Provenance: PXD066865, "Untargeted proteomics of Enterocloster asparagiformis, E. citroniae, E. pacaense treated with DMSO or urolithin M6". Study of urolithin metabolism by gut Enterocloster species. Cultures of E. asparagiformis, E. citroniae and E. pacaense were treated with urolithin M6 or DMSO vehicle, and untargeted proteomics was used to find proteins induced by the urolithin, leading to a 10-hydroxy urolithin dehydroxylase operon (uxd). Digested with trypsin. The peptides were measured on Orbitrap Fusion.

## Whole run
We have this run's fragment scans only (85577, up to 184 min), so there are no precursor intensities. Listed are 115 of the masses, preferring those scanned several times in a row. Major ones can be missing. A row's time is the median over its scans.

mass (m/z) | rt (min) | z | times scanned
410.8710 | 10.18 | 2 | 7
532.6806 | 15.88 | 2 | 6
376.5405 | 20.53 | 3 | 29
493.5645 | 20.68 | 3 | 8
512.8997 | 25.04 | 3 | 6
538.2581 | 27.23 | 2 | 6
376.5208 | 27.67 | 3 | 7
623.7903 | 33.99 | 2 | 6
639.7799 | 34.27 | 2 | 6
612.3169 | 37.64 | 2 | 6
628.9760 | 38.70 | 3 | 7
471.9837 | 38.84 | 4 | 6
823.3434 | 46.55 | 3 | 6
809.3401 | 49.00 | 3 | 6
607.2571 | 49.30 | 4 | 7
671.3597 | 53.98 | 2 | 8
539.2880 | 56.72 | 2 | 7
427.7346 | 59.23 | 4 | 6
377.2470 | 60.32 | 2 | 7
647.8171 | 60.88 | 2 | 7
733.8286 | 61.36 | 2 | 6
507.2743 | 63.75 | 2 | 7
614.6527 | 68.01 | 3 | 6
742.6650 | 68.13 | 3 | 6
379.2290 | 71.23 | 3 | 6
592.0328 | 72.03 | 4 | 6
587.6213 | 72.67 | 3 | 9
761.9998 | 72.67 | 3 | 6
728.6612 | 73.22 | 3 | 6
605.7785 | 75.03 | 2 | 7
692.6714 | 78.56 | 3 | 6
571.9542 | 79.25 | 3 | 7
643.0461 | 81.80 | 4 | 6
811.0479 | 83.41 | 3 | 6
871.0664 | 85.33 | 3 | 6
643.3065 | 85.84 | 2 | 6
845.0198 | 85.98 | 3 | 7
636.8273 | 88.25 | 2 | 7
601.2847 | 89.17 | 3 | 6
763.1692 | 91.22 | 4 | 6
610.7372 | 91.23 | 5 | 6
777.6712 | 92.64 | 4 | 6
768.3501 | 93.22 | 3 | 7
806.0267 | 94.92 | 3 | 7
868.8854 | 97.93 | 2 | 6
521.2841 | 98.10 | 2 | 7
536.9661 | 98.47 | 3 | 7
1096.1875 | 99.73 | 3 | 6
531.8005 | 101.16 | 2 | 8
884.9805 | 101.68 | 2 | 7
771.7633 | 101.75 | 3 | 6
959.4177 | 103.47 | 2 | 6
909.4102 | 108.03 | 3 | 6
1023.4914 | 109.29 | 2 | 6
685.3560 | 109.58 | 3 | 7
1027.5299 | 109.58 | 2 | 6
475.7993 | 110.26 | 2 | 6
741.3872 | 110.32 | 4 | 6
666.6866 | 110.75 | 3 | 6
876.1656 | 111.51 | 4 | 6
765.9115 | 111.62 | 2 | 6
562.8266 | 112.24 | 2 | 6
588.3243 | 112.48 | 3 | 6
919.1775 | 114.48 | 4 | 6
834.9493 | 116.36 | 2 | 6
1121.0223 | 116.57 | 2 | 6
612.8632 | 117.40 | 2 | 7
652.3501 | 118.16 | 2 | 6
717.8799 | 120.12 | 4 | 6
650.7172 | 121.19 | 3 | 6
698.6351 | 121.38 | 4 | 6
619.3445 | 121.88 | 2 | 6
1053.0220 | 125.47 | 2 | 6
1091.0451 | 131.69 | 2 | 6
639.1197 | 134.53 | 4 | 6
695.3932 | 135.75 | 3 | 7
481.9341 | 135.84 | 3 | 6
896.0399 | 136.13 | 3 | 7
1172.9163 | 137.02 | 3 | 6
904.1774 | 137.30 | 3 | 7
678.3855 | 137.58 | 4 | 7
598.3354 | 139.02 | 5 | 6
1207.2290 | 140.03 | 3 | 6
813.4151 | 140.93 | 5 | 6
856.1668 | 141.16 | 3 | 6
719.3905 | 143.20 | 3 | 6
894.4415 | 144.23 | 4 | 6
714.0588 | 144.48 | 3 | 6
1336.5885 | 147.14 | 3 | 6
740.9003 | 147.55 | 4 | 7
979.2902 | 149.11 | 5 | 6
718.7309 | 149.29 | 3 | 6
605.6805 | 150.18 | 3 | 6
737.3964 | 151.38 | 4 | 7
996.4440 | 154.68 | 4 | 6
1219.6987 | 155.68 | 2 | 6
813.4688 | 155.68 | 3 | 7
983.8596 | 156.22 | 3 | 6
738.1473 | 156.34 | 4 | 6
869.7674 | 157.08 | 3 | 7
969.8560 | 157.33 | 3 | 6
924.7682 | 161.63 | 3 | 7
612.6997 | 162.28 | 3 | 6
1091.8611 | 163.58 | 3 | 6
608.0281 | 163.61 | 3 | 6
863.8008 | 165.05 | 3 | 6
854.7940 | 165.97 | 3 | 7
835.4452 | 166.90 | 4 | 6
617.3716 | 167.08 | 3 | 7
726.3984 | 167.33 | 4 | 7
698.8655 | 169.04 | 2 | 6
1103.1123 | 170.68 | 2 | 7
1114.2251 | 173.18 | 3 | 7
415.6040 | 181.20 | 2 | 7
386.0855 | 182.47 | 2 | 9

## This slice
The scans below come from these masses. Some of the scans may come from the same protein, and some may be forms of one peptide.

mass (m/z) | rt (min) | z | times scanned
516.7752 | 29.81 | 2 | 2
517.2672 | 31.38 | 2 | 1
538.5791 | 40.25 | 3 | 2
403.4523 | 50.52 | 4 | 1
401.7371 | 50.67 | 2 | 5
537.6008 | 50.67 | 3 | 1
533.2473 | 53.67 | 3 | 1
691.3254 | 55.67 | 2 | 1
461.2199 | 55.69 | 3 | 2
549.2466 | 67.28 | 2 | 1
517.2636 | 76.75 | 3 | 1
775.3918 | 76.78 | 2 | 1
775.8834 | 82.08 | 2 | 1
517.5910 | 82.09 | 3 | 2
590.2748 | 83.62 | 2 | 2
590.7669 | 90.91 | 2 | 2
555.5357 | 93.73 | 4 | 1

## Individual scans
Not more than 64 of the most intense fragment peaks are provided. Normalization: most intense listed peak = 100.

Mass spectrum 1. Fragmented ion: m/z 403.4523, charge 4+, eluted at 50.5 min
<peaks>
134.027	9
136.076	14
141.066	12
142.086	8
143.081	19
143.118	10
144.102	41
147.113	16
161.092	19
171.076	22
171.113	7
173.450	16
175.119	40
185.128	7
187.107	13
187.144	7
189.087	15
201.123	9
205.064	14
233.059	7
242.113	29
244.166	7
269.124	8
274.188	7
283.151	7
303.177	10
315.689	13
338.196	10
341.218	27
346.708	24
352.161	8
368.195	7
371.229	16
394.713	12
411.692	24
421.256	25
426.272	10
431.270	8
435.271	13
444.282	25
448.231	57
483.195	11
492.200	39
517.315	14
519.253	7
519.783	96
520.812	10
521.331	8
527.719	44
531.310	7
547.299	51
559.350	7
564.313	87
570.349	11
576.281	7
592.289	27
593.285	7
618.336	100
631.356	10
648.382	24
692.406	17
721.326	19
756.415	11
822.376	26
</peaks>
Assigned peaks:
y1: 175.119
y2: 303.177
y5-H2O++: 352.161
y6++: 411.692
b4-H2O: 426.272
y3: 431.270
b4: 444.282
y7-H2O++: 483.195
y7++: 492.200
y8++: 527.719
y4: 592.289
y5: 721.326
y6: 822.376
Suggested sequence: TKITLAC[+58.0055]TEC[+58.0055]KQR, 0.90
Protein: Large ribosomal subunit protein bL33 (rpmG, A0AA41FDV8, Enterocloster citroniae)

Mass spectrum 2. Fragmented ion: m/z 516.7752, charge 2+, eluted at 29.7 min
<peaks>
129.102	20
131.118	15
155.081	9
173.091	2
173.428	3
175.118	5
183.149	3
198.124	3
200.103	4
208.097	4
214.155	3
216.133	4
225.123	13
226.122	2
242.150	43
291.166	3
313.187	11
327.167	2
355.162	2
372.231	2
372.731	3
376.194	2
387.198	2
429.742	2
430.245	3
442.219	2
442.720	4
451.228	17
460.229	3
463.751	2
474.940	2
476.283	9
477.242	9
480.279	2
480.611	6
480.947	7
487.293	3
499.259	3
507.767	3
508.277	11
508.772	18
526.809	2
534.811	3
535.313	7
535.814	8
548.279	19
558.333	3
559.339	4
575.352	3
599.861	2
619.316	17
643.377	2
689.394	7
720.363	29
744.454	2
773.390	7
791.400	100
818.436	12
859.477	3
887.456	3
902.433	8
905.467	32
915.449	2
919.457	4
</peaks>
Assigned peaks:
internal AT-H2O: 155.081
internal AT: 173.091
y1: 175.118
internal QA: 200.103
a2: 214.155
b2-NH3: 225.123
b2: 242.150
b3: 313.187
y3: 376.194
y8-H2O++: 387.198
y9-H2O++: 451.228
y9++: 460.229
y4: 477.242
precursor-H2O++: 507.767
y5: 548.279
y6: 619.316
y7: 720.363
y8-H2O: 773.390
y8: 791.400
y9-NH3: 902.433
y9: 919.457
Suggested sequence: IQATAATNSR, 0.99
Protein: Amino acid carrier protein (agcS, C0D7L7, [Clostridium] asparagiforme)

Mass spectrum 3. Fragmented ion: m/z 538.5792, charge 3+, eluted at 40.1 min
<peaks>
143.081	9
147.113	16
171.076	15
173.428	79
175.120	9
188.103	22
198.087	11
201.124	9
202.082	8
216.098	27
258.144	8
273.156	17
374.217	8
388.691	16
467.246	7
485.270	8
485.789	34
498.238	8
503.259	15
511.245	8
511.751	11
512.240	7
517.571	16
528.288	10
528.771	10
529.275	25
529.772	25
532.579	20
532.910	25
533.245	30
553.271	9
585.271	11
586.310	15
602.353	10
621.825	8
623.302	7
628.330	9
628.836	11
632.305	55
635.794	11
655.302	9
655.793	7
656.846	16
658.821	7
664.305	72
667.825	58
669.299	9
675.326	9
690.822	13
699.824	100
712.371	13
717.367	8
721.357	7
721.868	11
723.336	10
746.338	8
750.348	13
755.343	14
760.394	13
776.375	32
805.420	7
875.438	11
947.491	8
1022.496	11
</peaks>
Assigned peaks:
y1: 175.120
a2: 188.103
b2-H2O: 198.087
b2: 216.098
internal KE: 258.144
y3: 374.217
y4: 503.259
y8++: 511.751
precursor-H2O+++: 532.579
precursor-NH3+++: 532.910
precursor-NH3+++ 13C: 533.245
y9-CH4SO++: 553.271
y9++: 585.271
y5: 632.305
y10++: 635.794
y11-H2O++: 655.302
y11-NH3++: 655.793
y11++: 664.305
y12-CH4SO++: 667.825
y12-H2O++: 690.822
y12++: 699.824
y13++: 750.348
y6: 760.394
y8: 1022.496
Suggested sequence: NTAGTM(ox)FDKEEQAR, 0.99
Protein: Amino acid carrier protein (agcS, C0D7L7, [Clostridium] asparagiforme)

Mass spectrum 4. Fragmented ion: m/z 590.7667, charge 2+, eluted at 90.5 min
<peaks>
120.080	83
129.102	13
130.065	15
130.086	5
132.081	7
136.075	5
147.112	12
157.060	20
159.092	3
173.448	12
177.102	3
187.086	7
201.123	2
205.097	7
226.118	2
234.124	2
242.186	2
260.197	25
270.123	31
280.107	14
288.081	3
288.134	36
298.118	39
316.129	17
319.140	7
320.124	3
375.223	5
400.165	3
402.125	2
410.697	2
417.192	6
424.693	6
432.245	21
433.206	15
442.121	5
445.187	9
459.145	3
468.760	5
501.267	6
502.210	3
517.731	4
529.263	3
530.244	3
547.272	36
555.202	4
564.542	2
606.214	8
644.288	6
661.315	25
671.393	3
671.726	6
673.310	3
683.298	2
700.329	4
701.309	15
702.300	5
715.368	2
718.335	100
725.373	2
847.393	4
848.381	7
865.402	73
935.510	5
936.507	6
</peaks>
Assigned peaks:
imm. F: 120.080
y1-H2O: 129.102
y1-NH3: 130.086
y1: 147.112
imm. W: 159.092
internal FG-CO: 177.102
internal FG: 205.097
y2-H2O: 242.186
y2: 260.197
internal N(deam)GD: 288.081
a2: 288.134
b2-H2O: 298.118
b2: 316.129
internal FGN: 319.140
y3: 375.223
internal NN(deam)GD: 402.125
y8-NH3++: 424.693
y4: 432.245
y8++: 433.206
b3-H2O: 445.187
b4-H2O: 502.210
y9-NH3++: 517.731
y5-H2O: 529.263
y5-NH3: 530.244
y5: 547.272
y6-NH3: 644.288
y6: 661.315
y7-H2O: 700.329
y7-NH3: 701.309
y7: 718.335
y8-H2O: 847.393
y8-NH3: 848.381
y8: 865.402
Suggested sequence: EWFGNN(deam)GDLK, 0.99
Protein: Amino acid carrier protein (agcS, C0D7L7, [Clostridium] asparagiforme)

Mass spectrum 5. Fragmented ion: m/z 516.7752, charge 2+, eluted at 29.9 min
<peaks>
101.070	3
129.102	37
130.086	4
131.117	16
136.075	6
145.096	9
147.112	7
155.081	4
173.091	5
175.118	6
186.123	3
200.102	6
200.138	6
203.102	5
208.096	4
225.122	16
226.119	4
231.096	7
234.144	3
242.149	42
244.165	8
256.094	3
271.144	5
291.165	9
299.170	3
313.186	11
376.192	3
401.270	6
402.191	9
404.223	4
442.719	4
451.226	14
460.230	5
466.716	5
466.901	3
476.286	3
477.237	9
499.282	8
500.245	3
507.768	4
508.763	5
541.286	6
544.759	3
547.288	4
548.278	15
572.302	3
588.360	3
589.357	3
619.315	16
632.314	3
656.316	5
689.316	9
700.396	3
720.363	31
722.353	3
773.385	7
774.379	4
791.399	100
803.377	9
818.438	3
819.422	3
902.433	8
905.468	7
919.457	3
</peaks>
The same precursor as scan 2 and at about the same time. The peaks in common include that scan's y3, y4, y5, y6, y7, y8, y9 and y9++.
Assigned peaks:
imm. Q: 101.070
internal AT-CO: 145.096
internal AT-H2O: 155.081
internal AT: 173.091
y1: 175.118
internal QA: 200.102
b2-NH3: 225.122
b2: 242.149
b3: 313.186
y3: 376.192
y9-H2O++: 451.226
y9++: 460.230
y4: 477.237
precursor-H2O++: 507.768
y5: 548.278
y6: 619.315
y7: 720.363
y8-H2O: 773.385
y8-NH3: 774.379
y8: 791.399
y9-NH3: 902.433
y9: 919.457
Suggested sequence: IQATAATNSR, 0.99
Protein: Amino acid carrier protein (agcS, C0D7L7, [Clostridium] asparagiforme)

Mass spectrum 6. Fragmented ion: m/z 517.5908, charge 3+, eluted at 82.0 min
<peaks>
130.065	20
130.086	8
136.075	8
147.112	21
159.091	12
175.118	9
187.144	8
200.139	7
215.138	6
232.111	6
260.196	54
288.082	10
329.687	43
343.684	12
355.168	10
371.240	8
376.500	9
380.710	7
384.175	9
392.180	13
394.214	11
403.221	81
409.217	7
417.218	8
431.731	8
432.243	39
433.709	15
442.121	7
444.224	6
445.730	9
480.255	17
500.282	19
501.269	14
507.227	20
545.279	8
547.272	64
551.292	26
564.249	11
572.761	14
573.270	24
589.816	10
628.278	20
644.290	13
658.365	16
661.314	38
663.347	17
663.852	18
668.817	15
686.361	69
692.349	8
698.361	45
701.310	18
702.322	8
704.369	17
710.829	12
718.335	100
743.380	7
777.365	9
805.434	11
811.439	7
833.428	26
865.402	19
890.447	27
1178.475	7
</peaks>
Compared with scan 4, the neutral mass is about 370.23 Da heavier. The peaks in common include scan 4's y1, y2, y4, y5, y6, y7 and y8. Shifted by that mass: scan 4's b2 to 686.361 (b5 here).
Assigned peaks:
y1-NH3: 130.086
y1: 147.112
imm. W: 159.091
a2: 187.144
b2: 215.138
y2: 260.196
internal N(deam)GD: 288.082
b5++: 343.684
b3: 371.240
b6++: 417.218
y4: 432.243
b7++: 445.730
b4: 500.282
y5: 547.272
y6-NH3: 644.290
a5: 658.365
y6: 661.314
y11++: 668.817
b5: 686.361
y7-NH3: 701.310
y12-NH3++: 710.829
y7: 718.335
a6: 805.434
b6: 833.428
y8: 865.402
b7: 890.447
Suggested sequence: LTREWFGNN(deam)GDLK, 0.99
Protein: Amino acid carrier protein (agcS, C0D7L7, [Clostridium] asparagiforme)

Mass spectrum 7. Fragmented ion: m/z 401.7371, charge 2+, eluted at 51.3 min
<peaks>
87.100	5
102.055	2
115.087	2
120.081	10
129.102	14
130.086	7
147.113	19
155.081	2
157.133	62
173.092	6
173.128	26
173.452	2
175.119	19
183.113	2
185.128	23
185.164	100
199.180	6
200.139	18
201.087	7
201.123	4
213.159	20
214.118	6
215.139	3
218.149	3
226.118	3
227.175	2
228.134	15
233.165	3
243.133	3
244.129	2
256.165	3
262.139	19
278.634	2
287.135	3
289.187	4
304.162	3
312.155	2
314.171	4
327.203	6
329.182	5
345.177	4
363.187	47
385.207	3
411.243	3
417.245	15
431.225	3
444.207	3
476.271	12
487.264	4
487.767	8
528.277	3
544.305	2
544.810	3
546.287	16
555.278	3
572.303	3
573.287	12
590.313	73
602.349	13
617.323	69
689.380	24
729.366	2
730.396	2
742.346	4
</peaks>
Assigned peaks:
y1-H2O: 129.102
y1-NH3: 130.086
y1: 147.113
a2: 185.164
internal NI-CO: 200.139
b2: 213.159
internal VN: 214.118
internal IT: 215.139
internal NI: 228.134
y2-H2O: 244.129
y2: 262.139
b3: 327.203
internal NIT: 329.182
y3-H2O: 345.177
y3: 363.187
internal NITD: 444.207
y4: 476.271
y5-H2O: 572.303
y5-NH3: 573.287
y5: 590.313
y6: 689.380
Suggested sequence: LVNITDK, 0.98
Protein: Amino acid carrier protein (agcS, C0D7L7, [Clostridium] asparagiforme)
Likely co-fragmented peptide: ALAEIER (2+), giving y1 175.119, b2 185.128, b3 256.165, y2 304.162, b4 385.207, y3 417.245, y4 546.287, y5 617.323

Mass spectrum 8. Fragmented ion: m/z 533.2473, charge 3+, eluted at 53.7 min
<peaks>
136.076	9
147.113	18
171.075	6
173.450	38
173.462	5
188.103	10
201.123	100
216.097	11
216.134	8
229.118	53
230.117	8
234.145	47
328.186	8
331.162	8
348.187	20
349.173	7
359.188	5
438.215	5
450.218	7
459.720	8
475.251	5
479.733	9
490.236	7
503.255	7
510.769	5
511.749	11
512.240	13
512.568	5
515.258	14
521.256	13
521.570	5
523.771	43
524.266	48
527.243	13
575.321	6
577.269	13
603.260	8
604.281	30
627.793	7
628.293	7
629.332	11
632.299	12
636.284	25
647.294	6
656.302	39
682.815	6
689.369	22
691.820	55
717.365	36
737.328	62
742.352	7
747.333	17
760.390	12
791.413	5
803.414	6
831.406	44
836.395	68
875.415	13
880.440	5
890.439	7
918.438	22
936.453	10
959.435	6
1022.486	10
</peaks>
Relative to scan 3, the neutral mass is about 16.00 Da lighter. Recurring here: that scan's b2, y4, y5, y6, y8 and y8++. Moved by the same mass, divided by the ion's charge: scan 3's y9++ to 577.269, y10++ to 627.793, y11++ to 656.302, y12++ to 691.820, y13++ to 742.352.
Assigned peaks:
a2: 188.103
b2: 216.097
internal TAGT: 331.162
y7++: 438.215
y4: 503.255
y8++: 511.749
precursor-H2O+++: 527.243
y9++: 577.269
y10++: 627.793
y10++ 13C: 628.293
y5: 632.299
y11-H2O++: 647.294
y11++: 656.302
y12-H2O++: 682.815
y12++: 691.820
y13++: 742.352
y6: 760.390
y7: 875.415
y8: 1022.486
Suggested sequence: NTAGTMFDKEEQAR, 0.99
Protein: Amino acid carrier protein (agcS, C0D7L7, [Clostridium] asparagiforme)

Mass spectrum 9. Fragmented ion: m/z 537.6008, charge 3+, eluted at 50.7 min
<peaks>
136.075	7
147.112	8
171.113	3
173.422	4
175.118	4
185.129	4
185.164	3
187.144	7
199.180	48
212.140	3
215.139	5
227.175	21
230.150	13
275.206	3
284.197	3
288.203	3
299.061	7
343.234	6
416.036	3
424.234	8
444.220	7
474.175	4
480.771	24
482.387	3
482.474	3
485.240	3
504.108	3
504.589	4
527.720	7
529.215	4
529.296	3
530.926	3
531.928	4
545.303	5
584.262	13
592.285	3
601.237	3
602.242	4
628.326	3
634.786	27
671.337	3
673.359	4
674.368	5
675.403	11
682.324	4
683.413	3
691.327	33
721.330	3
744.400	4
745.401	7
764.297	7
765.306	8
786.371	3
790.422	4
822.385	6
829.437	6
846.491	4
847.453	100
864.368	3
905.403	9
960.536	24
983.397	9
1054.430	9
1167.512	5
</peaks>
The same neutral mass as scan 1, at another charge and at about the same time. The peaks in common include scan 1's y1, y4, y5, y6 and y8++.
Assigned peaks:
y1: 175.118
b2-H2O: 212.140
b2: 230.150
b3: 343.234
y8++: 527.720
precursor-NH3+++: 531.928
y9++: 584.262
y4: 592.285
y10++: 634.786
y11-H2O++: 682.324
y11++: 691.327
y5: 721.330
y6: 822.385
y7: 983.397
y8: 1054.430
y9: 1167.512
Suggested sequence: TKITLAC[+58.0055]TEC[+58.0055]KQR, 0.90
Protein: Large ribosomal subunit protein bL33 (rpmG, A0AA41FDV8, Enterocloster citroniae)

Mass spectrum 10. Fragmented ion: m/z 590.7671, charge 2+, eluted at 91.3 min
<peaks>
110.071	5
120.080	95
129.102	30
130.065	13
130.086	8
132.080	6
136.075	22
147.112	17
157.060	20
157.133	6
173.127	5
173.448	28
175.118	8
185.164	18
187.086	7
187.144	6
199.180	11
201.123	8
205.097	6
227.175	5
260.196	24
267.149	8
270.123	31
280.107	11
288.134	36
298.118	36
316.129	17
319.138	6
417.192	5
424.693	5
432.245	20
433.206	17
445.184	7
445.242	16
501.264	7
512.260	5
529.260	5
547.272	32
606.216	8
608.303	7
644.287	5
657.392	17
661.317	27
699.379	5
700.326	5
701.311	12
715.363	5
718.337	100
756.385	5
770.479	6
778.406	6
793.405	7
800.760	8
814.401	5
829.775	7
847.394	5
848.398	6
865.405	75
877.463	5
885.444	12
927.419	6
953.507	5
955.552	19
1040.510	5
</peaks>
Same precursor as scan 4. Shared peaks include that scan's y1, y2, y4, y5, y6, y7, y8 and y8++.
Assigned peaks:
imm. F: 120.080
y1-H2O: 129.102
y1-NH3: 130.086
y1: 147.112
internal FG: 205.097
y2: 260.196
a2: 288.134
b2-H2O: 298.118
b2: 316.129
internal FGN: 319.138
y8-NH3++: 424.693
y4: 432.245
y8++: 433.206
b3-H2O: 445.184
y5-H2O: 529.260
y5: 547.272
y6-NH3: 644.287
y6: 661.317
y7-H2O: 700.326
y7-NH3: 701.311
y7: 718.337
y8-H2O: 847.394
y8: 865.405
Suggested sequence: EWFGNN(deam)GDLK, 0.98
Protein: Amino acid carrier protein (agcS, C0D7L7, [Clostridium] asparagiforme)

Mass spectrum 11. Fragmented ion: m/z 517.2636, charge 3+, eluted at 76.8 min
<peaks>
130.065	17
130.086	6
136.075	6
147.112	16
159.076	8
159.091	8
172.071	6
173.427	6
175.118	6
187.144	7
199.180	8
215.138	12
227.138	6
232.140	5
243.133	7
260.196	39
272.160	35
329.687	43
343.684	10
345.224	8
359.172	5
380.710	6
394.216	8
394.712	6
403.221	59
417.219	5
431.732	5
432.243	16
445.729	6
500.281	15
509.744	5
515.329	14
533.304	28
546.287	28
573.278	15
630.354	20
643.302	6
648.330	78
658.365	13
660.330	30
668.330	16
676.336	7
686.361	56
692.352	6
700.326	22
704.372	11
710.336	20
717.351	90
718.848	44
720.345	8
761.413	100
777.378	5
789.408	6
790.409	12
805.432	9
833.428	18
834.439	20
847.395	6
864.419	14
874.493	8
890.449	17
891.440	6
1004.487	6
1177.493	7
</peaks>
Relative to scan 6, this peptide measures about 0.98 Da lighter. Shared peaks include that scan's b5++, b6, b6++, b7, b7++, y1, y2 and y4. Shifted by that mass, divided by the ion's charge: that scan's y5 to 546.287, y6 to 660.330, y7 to 717.351, y8 to 864.419, y11++ to 668.330.
Assigned peaks:
y1-NH3: 130.086
y1: 147.112
imm. W: 159.091
internal GN: 172.071
a2: 187.144
b2: 215.138
y2: 260.196
b5++: 343.684
b6++: 417.219
y4: 432.243
b7++: 445.729
b4: 500.281
y5: 546.287
internal TREW: 573.278
y6-NH3: 643.302
a5: 658.365
y6: 660.330
y11++: 668.330
b5: 686.361
y7-NH3: 700.326
y12-NH3++: 710.336
y7: 717.351
y12++: 718.848
a6: 805.432
b6: 833.428
y8-NH3: 847.395
y8: 864.419
b7: 890.449
b8: 1004.487
Suggested sequence: LTREWFGNNGDLK, 0.99
Protein: Amino acid carrier protein (agcS, C0D7L7, [Clostridium] asparagiforme)
Likely co-fragmented peptide: TGIIDSTIGR (2+), giving b2 159.076, y1 175.118, y2 232.140, b3 272.160, y3 345.224, y5 533.304, y6 648.330, y7 761.413, y8 874.493

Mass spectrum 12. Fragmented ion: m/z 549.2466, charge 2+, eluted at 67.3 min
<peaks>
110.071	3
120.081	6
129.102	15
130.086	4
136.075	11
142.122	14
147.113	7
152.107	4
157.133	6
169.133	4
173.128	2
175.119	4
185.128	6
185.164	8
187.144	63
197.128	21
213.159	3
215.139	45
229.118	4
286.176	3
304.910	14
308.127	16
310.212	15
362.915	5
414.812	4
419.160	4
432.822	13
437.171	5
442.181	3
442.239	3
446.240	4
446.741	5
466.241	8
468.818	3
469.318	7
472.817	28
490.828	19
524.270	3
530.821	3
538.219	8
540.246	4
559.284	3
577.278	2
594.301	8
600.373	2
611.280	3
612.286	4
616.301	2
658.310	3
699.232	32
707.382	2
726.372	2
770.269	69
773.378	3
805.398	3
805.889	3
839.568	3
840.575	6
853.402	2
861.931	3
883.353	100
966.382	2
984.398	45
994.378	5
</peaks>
Assigned peaks:
y1-H2O: 129.102
y1-NH3: 130.086
y1: 147.113
internal LA-CO: 157.133
internal LA: 185.128
a2: 187.144
b2-H2O: 197.128
b2: 215.139
internal TLA: 286.176
y2: 308.127
b3-H2O: 310.212
y3-H2O: 419.160
y3: 437.171
y7++: 442.181
y4: 538.219
precursor-H2O++: 540.246
y5: 699.232
y6: 770.269
y7: 883.353
y8-H2O: 966.382
y8: 984.398
Suggested sequence: ITLAC[+58.0055]TEC[+58.0055]K, 0.90
Protein: Large ribosomal subunit protein bL33 (rpmG, A0AA41FDV8, Enterocloster citroniae)

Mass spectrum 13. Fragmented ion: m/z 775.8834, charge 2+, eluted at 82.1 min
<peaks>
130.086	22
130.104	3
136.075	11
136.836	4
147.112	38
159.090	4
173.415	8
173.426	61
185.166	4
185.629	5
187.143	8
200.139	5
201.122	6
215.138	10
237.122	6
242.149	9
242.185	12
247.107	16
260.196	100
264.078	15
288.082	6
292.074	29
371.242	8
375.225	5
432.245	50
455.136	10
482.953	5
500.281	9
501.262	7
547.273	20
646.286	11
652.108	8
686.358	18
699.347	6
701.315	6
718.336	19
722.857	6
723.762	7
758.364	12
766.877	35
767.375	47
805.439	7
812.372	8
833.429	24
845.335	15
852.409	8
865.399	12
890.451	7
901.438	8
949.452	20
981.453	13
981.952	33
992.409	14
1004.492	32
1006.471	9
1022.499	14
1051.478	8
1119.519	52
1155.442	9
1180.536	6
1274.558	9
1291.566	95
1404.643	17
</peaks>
Same neutral mass as scan 6, at another charge and at about the same time. Shared peaks include that scan's b6, b7, y1, y2, y4, y5, y7 and y8.
Assigned peaks:
y1-NH3: 130.086
y1: 147.112
imm. W: 159.090
a2: 187.143
b2: 215.138
y2-H2O: 242.185
y2: 260.196
internal N(deam)GD: 288.082
b3: 371.242
y3: 375.225
y4: 432.245
b4: 500.281
y5: 547.273
b11++: 646.286
b5: 686.358
y7-NH3: 701.315
y7: 718.336
precursor-H2O++: 766.877
precursor-NH3++: 767.375
b6: 833.429
y8: 865.399
b7: 890.451
b8: 1004.492
y9: 1051.478
b9: 1119.519
y10: 1180.536
b11-NH3: 1274.558
b11: 1291.566
b12: 1404.643
Suggested sequence: LTREWFGNN(deam)GDLK, 0.99
Protein: Amino acid carrier protein (agcS, C0D7L7, [Clostridium] asparagiforme)

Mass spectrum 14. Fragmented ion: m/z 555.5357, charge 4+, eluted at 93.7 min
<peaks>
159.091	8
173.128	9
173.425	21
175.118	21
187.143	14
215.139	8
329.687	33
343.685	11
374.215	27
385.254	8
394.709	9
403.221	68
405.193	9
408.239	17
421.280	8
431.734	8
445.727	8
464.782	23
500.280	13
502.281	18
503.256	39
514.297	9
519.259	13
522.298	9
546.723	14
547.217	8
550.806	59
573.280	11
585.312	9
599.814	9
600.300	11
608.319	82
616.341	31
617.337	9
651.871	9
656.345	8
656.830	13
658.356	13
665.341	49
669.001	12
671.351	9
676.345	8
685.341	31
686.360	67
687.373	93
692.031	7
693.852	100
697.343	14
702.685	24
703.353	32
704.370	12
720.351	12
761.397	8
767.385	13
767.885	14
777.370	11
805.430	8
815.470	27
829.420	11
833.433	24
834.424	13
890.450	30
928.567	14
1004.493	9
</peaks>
Relative to scan 13, the neutral mass is about 668.36 Da heavier. The peaks in common include that scan's b2, b4, b5, b6, b7 and b8. Moved by the same mass: that scan's y1 to 815.470 (y7 here).
Assigned peaks:
imm. W: 159.091
y1: 175.118
a2: 187.143
b2: 215.139
b5++: 343.685
y3: 374.215
y7++: 408.239
b7++: 445.727
y8++: 464.782
b4: 500.280
y4: 503.256
y9++: 522.298
y10++: 550.806
internal TREW: 573.280
y11++: 608.319
y5: 616.341
y12-NH3++: 656.830
y12++: 665.341
y17+++: 669.001
y13-NH3++: 685.341
b5: 686.360
y6: 687.373
y13++: 693.852
y18+++: 702.685
y14++: 767.385
y14++ 13C: 767.885
a6: 805.430
y7: 815.470
b6: 833.433
b7: 890.450
b8: 1004.493
Suggested sequence: LTREWFGNN(deam)GDLKAIEAQR, 0.99
Protein: Amino acid carrier protein (agcS, C0D7L7, [Clostridium] asparagiforme)

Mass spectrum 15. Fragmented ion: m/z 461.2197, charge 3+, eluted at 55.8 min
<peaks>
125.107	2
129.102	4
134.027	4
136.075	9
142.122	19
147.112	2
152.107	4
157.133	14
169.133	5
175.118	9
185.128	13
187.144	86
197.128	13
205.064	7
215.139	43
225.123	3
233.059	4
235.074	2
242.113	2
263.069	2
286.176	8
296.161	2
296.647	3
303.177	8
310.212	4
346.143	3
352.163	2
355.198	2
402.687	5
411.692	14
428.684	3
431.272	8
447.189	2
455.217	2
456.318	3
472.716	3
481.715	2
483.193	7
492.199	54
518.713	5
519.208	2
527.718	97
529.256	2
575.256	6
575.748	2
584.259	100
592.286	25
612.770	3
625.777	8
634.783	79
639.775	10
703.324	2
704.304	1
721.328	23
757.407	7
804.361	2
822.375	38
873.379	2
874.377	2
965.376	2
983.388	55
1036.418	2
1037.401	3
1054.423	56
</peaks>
Relative to scan 1, the neutral mass is about 229.14 Da lighter. Recurring here: scan 1's y2, y3, y4, y5, y6, y6++, y7++ and y8++. Shifted by that mass: scan 1's b4 to 215.139 (b2 here).
Assigned peaks:
internal LA-CO: 157.133
y1: 175.118
internal LA: 185.128
a2: 187.144
b2-H2O: 197.128
internal AC[+58.0055]-CO: 205.064
b2: 215.139
internal AC[+58.0055]: 233.059
internal C[+58.0055]T-CO: 235.074
internal C[+58.0055]T: 263.069
internal TLA: 286.176
y4++: 296.647
y2: 303.177
b3-H2O: 310.212
internal LAC[+58.0055]: 346.143
y5-H2O++: 352.163
y6-H2O++: 402.687
y6++: 411.692
y3: 431.272
internal TLAC[+58.0055]: 447.189
precursor-H2O+++: 455.217
y7-H2O++: 483.193
y7++: 492.199
y8-H2O++: 518.713
y8-NH3++: 519.208
y8++: 527.718
y4-NH3: 575.256
y9-NH3++: 575.748
y9++: 584.259
y4: 592.286
y10-H2O++: 625.777
y10++: 634.783
y5-H2O: 703.324
y5-NH3: 704.304
y5: 721.328
y6-H2O: 804.361
y6: 822.375
y7-H2O: 965.376
y7: 983.388
y8-H2O: 1036.418
y8-NH3: 1037.401
y8: 1054.423
Suggested sequence: ITLAC[+58.0055]TEC[+58.0055]KQR, 0.90
Protein: Large ribosomal subunit protein bL33 (rpmG, A0AA41FDV8, Enterocloster citroniae)

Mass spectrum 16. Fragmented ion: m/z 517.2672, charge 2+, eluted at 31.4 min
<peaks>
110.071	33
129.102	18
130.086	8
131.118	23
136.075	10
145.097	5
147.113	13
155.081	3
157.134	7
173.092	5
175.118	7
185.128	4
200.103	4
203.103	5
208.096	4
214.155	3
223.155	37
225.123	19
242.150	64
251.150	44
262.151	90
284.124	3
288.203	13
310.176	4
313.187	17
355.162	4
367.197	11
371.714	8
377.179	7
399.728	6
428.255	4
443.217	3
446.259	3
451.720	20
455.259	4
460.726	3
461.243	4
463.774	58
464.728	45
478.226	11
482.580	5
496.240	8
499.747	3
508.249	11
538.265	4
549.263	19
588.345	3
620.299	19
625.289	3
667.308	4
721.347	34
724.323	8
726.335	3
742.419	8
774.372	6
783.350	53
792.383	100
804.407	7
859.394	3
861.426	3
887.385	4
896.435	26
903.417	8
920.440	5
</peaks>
Compared with scan 2, this peptide measures about 0.98 Da heavier. Recurring here: that scan's b2, b3 and y1. Moved by the same mass: that scan's y3 to 377.179, y4 to 478.226, y5 to 549.263, y6 to 620.299, y7 to 721.347.
Assigned peaks:
internal AT-CO: 145.097
internal AT-H2O: 155.081
internal AT: 173.092
y1: 175.118
internal QA: 200.103
a2: 214.155
b2-NH3: 225.123
b2: 242.150
y2: 262.151
b3: 313.187
y3: 377.179
y9-H2O++: 451.720
y9++: 460.726
y4: 478.226
y5: 549.263
y6: 620.299
y7: 721.347
y8-H2O: 774.372
y8: 792.383
y9-NH3: 903.417
y9: 920.440
Suggested sequence: IQATAATN(deam)SR, 0.99
Protein: Amino acid carrier protein (agcS, C0D7L7, [Clostridium] asparagiforme)

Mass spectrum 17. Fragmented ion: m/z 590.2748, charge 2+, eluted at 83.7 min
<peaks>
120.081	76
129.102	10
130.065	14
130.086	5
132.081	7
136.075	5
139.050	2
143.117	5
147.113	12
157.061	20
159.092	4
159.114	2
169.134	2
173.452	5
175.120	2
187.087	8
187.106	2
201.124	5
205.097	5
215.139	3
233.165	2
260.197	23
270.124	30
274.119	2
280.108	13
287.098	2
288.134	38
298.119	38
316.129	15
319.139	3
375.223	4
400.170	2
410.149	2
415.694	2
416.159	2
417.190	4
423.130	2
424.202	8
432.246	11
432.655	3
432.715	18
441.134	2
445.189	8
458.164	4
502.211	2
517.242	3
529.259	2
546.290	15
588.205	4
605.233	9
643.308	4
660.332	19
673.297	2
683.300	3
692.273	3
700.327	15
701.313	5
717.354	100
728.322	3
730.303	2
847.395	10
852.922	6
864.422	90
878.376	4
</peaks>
Compared with scan 4, this peptide measures about 0.98 Da lighter. Recurring here: that scan's b2, y1, y2, y3 and y4. Shifted by that mass, divided by the ion's charge: that scan's y5 to 546.290, y6 to 660.332, y7 to 717.354, y8 to 864.422, y8++ to 432.715.
Assigned peaks:
imm. F: 120.081
y1-H2O: 129.102
y1-NH3: 130.086
y1: 147.113
imm. W: 159.092
internal FG: 205.097
y2: 260.197
internal NGD: 287.098
a2: 288.134
b2-H2O: 298.119
b2: 316.129
internal FGN: 319.139
y3: 375.223
y8-NH3++: 424.202
y4: 432.246
y8++: 432.715
b3-H2O: 445.189
b4-H2O: 502.211
y9-NH3++: 517.242
y5-NH3: 529.259
y5: 546.290
y6-NH3: 643.308
y6: 660.332
y7-NH3: 700.327
y7: 717.354
y8-NH3: 847.395
y8: 864.422
Suggested sequence: EWFGNNGDLK, 0.99
Protein: Amino acid carrier protein (agcS, C0D7L7, [Clostridium] asparagiforme)

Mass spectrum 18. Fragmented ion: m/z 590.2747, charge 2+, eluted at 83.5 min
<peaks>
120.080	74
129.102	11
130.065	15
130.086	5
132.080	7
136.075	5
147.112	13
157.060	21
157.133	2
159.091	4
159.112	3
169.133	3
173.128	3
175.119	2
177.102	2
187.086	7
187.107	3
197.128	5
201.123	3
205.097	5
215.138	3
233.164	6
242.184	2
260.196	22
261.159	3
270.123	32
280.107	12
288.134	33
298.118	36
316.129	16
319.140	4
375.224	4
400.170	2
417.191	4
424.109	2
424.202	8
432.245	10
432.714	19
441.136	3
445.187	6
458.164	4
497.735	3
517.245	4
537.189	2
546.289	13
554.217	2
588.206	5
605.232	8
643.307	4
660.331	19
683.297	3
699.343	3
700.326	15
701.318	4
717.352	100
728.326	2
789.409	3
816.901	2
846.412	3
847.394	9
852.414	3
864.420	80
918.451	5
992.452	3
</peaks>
The same precursor as scan 17 and at about the same time. Shared peaks include scan 17's y2, y3, y4, y5, y6, y7, y8 and y8++.
Assigned peaks:
imm. F: 120.080
y1-H2O: 129.102
y1-NH3: 130.086
y1: 147.112
imm. W: 159.091
internal FG-CO: 177.102
internal FG: 205.097
y2-H2O: 242.184
y2: 260.196
a2: 288.134
b2-H2O: 298.118
b2: 316.129
internal FGN: 319.140
y3: 375.224
y8-NH3++: 424.202
y4: 432.245
y8++: 432.714
b3-H2O: 445.187
y9-NH3++: 517.245
y5: 546.289
y6-NH3: 643.307
y6: 660.331
y7-H2O: 699.343
y7-NH3: 700.326
y7: 717.352
y8-H2O: 846.412
y8-NH3: 847.394
y8: 864.420
Suggested sequence: EWFGNNGDLK, 0.99
Protein: Amino acid carrier protein (agcS, C0D7L7, [Clostridium] asparagiforme)

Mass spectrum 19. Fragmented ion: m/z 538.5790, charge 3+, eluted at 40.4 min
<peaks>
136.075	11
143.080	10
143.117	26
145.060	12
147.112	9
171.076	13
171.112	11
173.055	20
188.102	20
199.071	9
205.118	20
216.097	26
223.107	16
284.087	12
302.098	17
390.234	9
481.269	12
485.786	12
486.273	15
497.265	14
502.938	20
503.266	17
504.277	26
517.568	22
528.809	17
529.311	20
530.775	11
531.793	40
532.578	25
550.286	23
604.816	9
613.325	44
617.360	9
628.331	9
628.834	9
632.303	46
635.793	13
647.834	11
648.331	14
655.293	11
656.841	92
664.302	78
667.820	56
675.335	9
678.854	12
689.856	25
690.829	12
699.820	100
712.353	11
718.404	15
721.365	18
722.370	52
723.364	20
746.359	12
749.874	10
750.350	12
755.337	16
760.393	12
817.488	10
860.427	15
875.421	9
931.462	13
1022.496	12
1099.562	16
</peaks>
The same precursor as scan 3 and at about the same time. The peaks in common include that scan's y4, y5, y6, y8, y10++, y11++, y12++ and y13++.
Assigned peaks:
a2: 188.102
b2-NH3: 199.071
b2: 216.097
y4: 503.266
precursor-H2O+++: 532.578
y5: 632.303
y10++: 635.793
y11-H2O++: 655.293
y11++: 664.302
y12-CH4SO++: 667.820
y12++: 699.820
y13++: 750.350
y6: 760.393
y7: 875.421
y8: 1022.496
Suggested sequence: NTAGTM(ox)FDKEEQAR, 0.99
Protein: Amino acid carrier protein (agcS, C0D7L7, [Clostridium] asparagiforme)

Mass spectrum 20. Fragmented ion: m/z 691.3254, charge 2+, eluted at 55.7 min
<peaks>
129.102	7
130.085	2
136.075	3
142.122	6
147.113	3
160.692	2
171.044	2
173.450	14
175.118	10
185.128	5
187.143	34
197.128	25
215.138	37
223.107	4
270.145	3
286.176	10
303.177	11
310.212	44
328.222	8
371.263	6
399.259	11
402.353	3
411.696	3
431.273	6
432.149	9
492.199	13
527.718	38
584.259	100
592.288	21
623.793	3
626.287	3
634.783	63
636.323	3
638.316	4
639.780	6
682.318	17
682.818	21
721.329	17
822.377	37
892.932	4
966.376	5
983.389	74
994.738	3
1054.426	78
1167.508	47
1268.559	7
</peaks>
Same neutral mass as scan 15, in a different charge state and at about the same time. Recurring here: scan 15's y6, y6++, y7, y7++, y8, y8++, y9++ and y10++.
Assigned peaks:
y1: 175.118
internal LA: 185.128
a2: 187.143
b2-H2O: 197.128
b2: 215.138
internal TLA: 286.176
y2: 303.177
b3-H2O: 310.212
b3: 328.222
a4: 371.263
b4: 399.259
y6++: 411.696
y3: 431.273
y7++: 492.199
y8++: 527.718
y9++: 584.259
y4: 592.288
y10++: 634.783
precursor-H2O++: 682.318
precursor-NH3++: 682.818
y5: 721.329
y6: 822.377
y7: 983.389
y8: 1054.426
y9: 1167.508
y10: 1268.559
Suggested sequence: ITLAC[+58.0055]TEC[+58.0055]KQR, 0.90
Protein: Large ribosomal subunit protein bL33 (rpmG, A0AA41FDV8, Enterocloster citroniae)

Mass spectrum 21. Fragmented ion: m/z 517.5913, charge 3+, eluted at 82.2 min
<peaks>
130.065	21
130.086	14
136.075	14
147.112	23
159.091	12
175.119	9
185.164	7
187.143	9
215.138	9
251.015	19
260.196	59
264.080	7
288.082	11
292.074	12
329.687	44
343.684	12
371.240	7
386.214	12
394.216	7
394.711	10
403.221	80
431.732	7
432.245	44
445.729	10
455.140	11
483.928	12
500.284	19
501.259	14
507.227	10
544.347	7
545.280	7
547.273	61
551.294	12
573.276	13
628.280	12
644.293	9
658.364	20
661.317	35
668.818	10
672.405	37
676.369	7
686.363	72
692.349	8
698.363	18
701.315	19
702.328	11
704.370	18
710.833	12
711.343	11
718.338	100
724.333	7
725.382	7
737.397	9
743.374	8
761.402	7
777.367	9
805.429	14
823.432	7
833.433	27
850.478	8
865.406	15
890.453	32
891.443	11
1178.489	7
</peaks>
Same neutral mass as scan 13, at another charge and at about the same time. Recurring here: that scan's b6, b7, y1, y2, y4, y5, y7 and y8.
Assigned peaks:
y1-NH3: 130.086
y1: 147.112
imm. W: 159.091
a2: 187.143
b2: 215.138
y2: 260.196
internal N(deam)GD: 288.082
b5++: 343.684
b3: 371.240
y4: 432.245
b7++: 445.729
b4: 500.284
y5: 547.273
internal TREW: 573.276
y6-NH3: 644.293
a5: 658.364
y6: 661.317
y11++: 668.818
b5: 686.363
y7-NH3: 701.315
y12-NH3++: 710.833
y7: 718.338
b6: 833.433
y8: 865.406
b7: 890.453
Suggested sequence: LTREWFGNN(deam)GDLK, 0.99
Protein: Amino acid carrier protein (agcS, C0D7L7, [Clostridium] asparagiforme)

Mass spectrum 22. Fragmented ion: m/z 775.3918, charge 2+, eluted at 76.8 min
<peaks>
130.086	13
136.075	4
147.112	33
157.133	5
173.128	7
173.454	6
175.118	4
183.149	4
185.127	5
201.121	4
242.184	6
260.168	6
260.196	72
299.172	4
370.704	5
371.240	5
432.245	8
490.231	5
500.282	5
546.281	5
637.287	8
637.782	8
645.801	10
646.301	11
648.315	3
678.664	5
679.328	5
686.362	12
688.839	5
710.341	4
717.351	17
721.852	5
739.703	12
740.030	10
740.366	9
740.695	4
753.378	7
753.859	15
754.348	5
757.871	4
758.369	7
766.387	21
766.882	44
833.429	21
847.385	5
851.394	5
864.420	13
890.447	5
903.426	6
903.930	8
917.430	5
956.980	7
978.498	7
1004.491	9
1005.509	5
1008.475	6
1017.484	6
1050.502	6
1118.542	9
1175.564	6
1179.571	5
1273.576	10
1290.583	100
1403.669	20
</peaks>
The same neutral mass as scan 11, in a different charge state and at about the same time. The peaks in common include that scan's b7, b8, y1, y2, y4, y5, y7 and y8.
Assigned peaks:
y1-NH3: 130.086
y1: 147.112
y2-H2O: 242.184
y2: 260.196
b3: 371.240
y4: 432.245
b4: 500.282
y5: 546.281
b11-NH3++: 637.287
b11++: 645.801
b11++ 13C: 646.301
b5: 686.362
y12-NH3++: 710.341
y7: 717.351
precursor-H2O++: 766.387
precursor-NH3++: 766.882
b6: 833.429
y8-NH3: 847.385
y8: 864.420
b7: 890.447
b8: 1004.491
y9: 1050.502
b9: 1118.542
b10: 1175.564
b11: 1290.583
b12: 1403.669
Suggested sequence: LTREWFGNNGDLK, 0.99
Protein: Amino acid carrier protein (agcS, C0D7L7, [Clostridium] asparagiforme)

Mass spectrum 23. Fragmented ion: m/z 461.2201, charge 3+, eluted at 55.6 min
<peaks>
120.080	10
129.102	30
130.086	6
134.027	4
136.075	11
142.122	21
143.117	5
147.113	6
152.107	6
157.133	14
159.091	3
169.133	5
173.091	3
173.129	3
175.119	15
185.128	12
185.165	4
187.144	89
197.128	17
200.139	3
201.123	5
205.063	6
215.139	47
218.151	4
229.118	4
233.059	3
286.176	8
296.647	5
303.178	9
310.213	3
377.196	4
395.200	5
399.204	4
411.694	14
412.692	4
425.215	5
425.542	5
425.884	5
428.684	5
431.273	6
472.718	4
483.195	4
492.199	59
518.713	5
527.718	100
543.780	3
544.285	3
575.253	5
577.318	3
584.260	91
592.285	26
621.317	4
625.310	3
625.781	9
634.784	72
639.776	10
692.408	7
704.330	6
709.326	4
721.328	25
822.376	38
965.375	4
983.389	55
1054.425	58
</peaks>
The same precursor as scan 15 and at about the same time. Shared peaks include scan 15's y6, y6++, y7, y7++, y8, y8++, y9++ and y10++.
Assigned peaks:
internal LA-CO: 157.133
y1: 175.119
internal LA: 185.128
a2: 187.144
b2-H2O: 197.128
internal AC[+58.0055]-CO: 205.063
b2: 215.139
internal AC[+58.0055]: 233.059
internal TLA: 286.176
y4++: 296.647
y2: 303.178
b3-H2O: 310.213
y6++: 411.694
y3: 431.273
y7-H2O++: 483.195
y7++: 492.199
y8-H2O++: 518.713
y8++: 527.718
y9++: 584.260
y4: 592.285
y10-H2O++: 625.781
y10++: 634.784
y5: 721.328
y6: 822.376
y7-H2O: 965.375
y7: 983.389
y8: 1054.425
Suggested sequence: ITLAC[+58.0055]TEC[+58.0055]KQR, 0.90
Protein: Large ribosomal subunit protein bL33 (rpmG, A0AA41FDV8, Enterocloster citroniae)

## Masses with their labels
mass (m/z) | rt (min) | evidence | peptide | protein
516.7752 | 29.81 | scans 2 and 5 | IQATAATNSR | agcS
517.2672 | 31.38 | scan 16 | IQATAATN(deam)SR | agcS
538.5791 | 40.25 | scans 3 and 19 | NTAGTM(ox)FDKEEQAR | agcS
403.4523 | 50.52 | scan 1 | TKITLAC[+58.0055]TEC[+58.0055]KQR | rpmG
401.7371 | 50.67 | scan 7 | LVNITDK | agcS
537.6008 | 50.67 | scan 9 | TKITLAC[+58.0055]TEC[+58.0055]KQR | rpmG
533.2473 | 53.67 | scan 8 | NTAGTMFDKEEQAR | agcS
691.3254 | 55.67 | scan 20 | ITLAC[+58.0055]TEC[+58.0055]KQR | rpmG
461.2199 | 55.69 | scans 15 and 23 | ITLAC[+58.0055]TEC[+58.0055]KQR | rpmG
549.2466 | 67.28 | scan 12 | ITLAC[+58.0055]TEC[+58.0055]K | rpmG
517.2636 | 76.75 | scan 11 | LTREWFGNNGDLK | agcS
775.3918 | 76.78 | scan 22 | LTREWFGNNGDLK | agcS
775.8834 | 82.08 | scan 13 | LTREWFGNN(deam)GDLK | agcS
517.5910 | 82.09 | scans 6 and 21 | LTREWFGNN(deam)GDLK | agcS
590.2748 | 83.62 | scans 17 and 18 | EWFGNNGDLK | agcS
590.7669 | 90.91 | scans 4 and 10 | EWFGNN(deam)GDLK | agcS
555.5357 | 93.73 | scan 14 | LTREWFGNN(deam)GDLKAIEAQR | agcS

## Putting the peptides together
- Scans 1, 9, 12, 15, 20 and 23: 3 peptides of Large ribosomal subunit protein bL33 (rpmG, A0AA41FDV8, Enterocloster citroniae). These scans cover residues 3-15 of its 49 residues.
- Scans 2, 3, 4, 5, 6, 7, 8, 10, 11, 13, 14, 16, 17, 18, 19, 21 and 22: 6 peptides of Amino acid carrier protein (agcS, C0D7L7, [Clostridium] asparagiforme). These scans cover residues 49-62, 209-215, 379-388 and 442-460 of its 465 residues.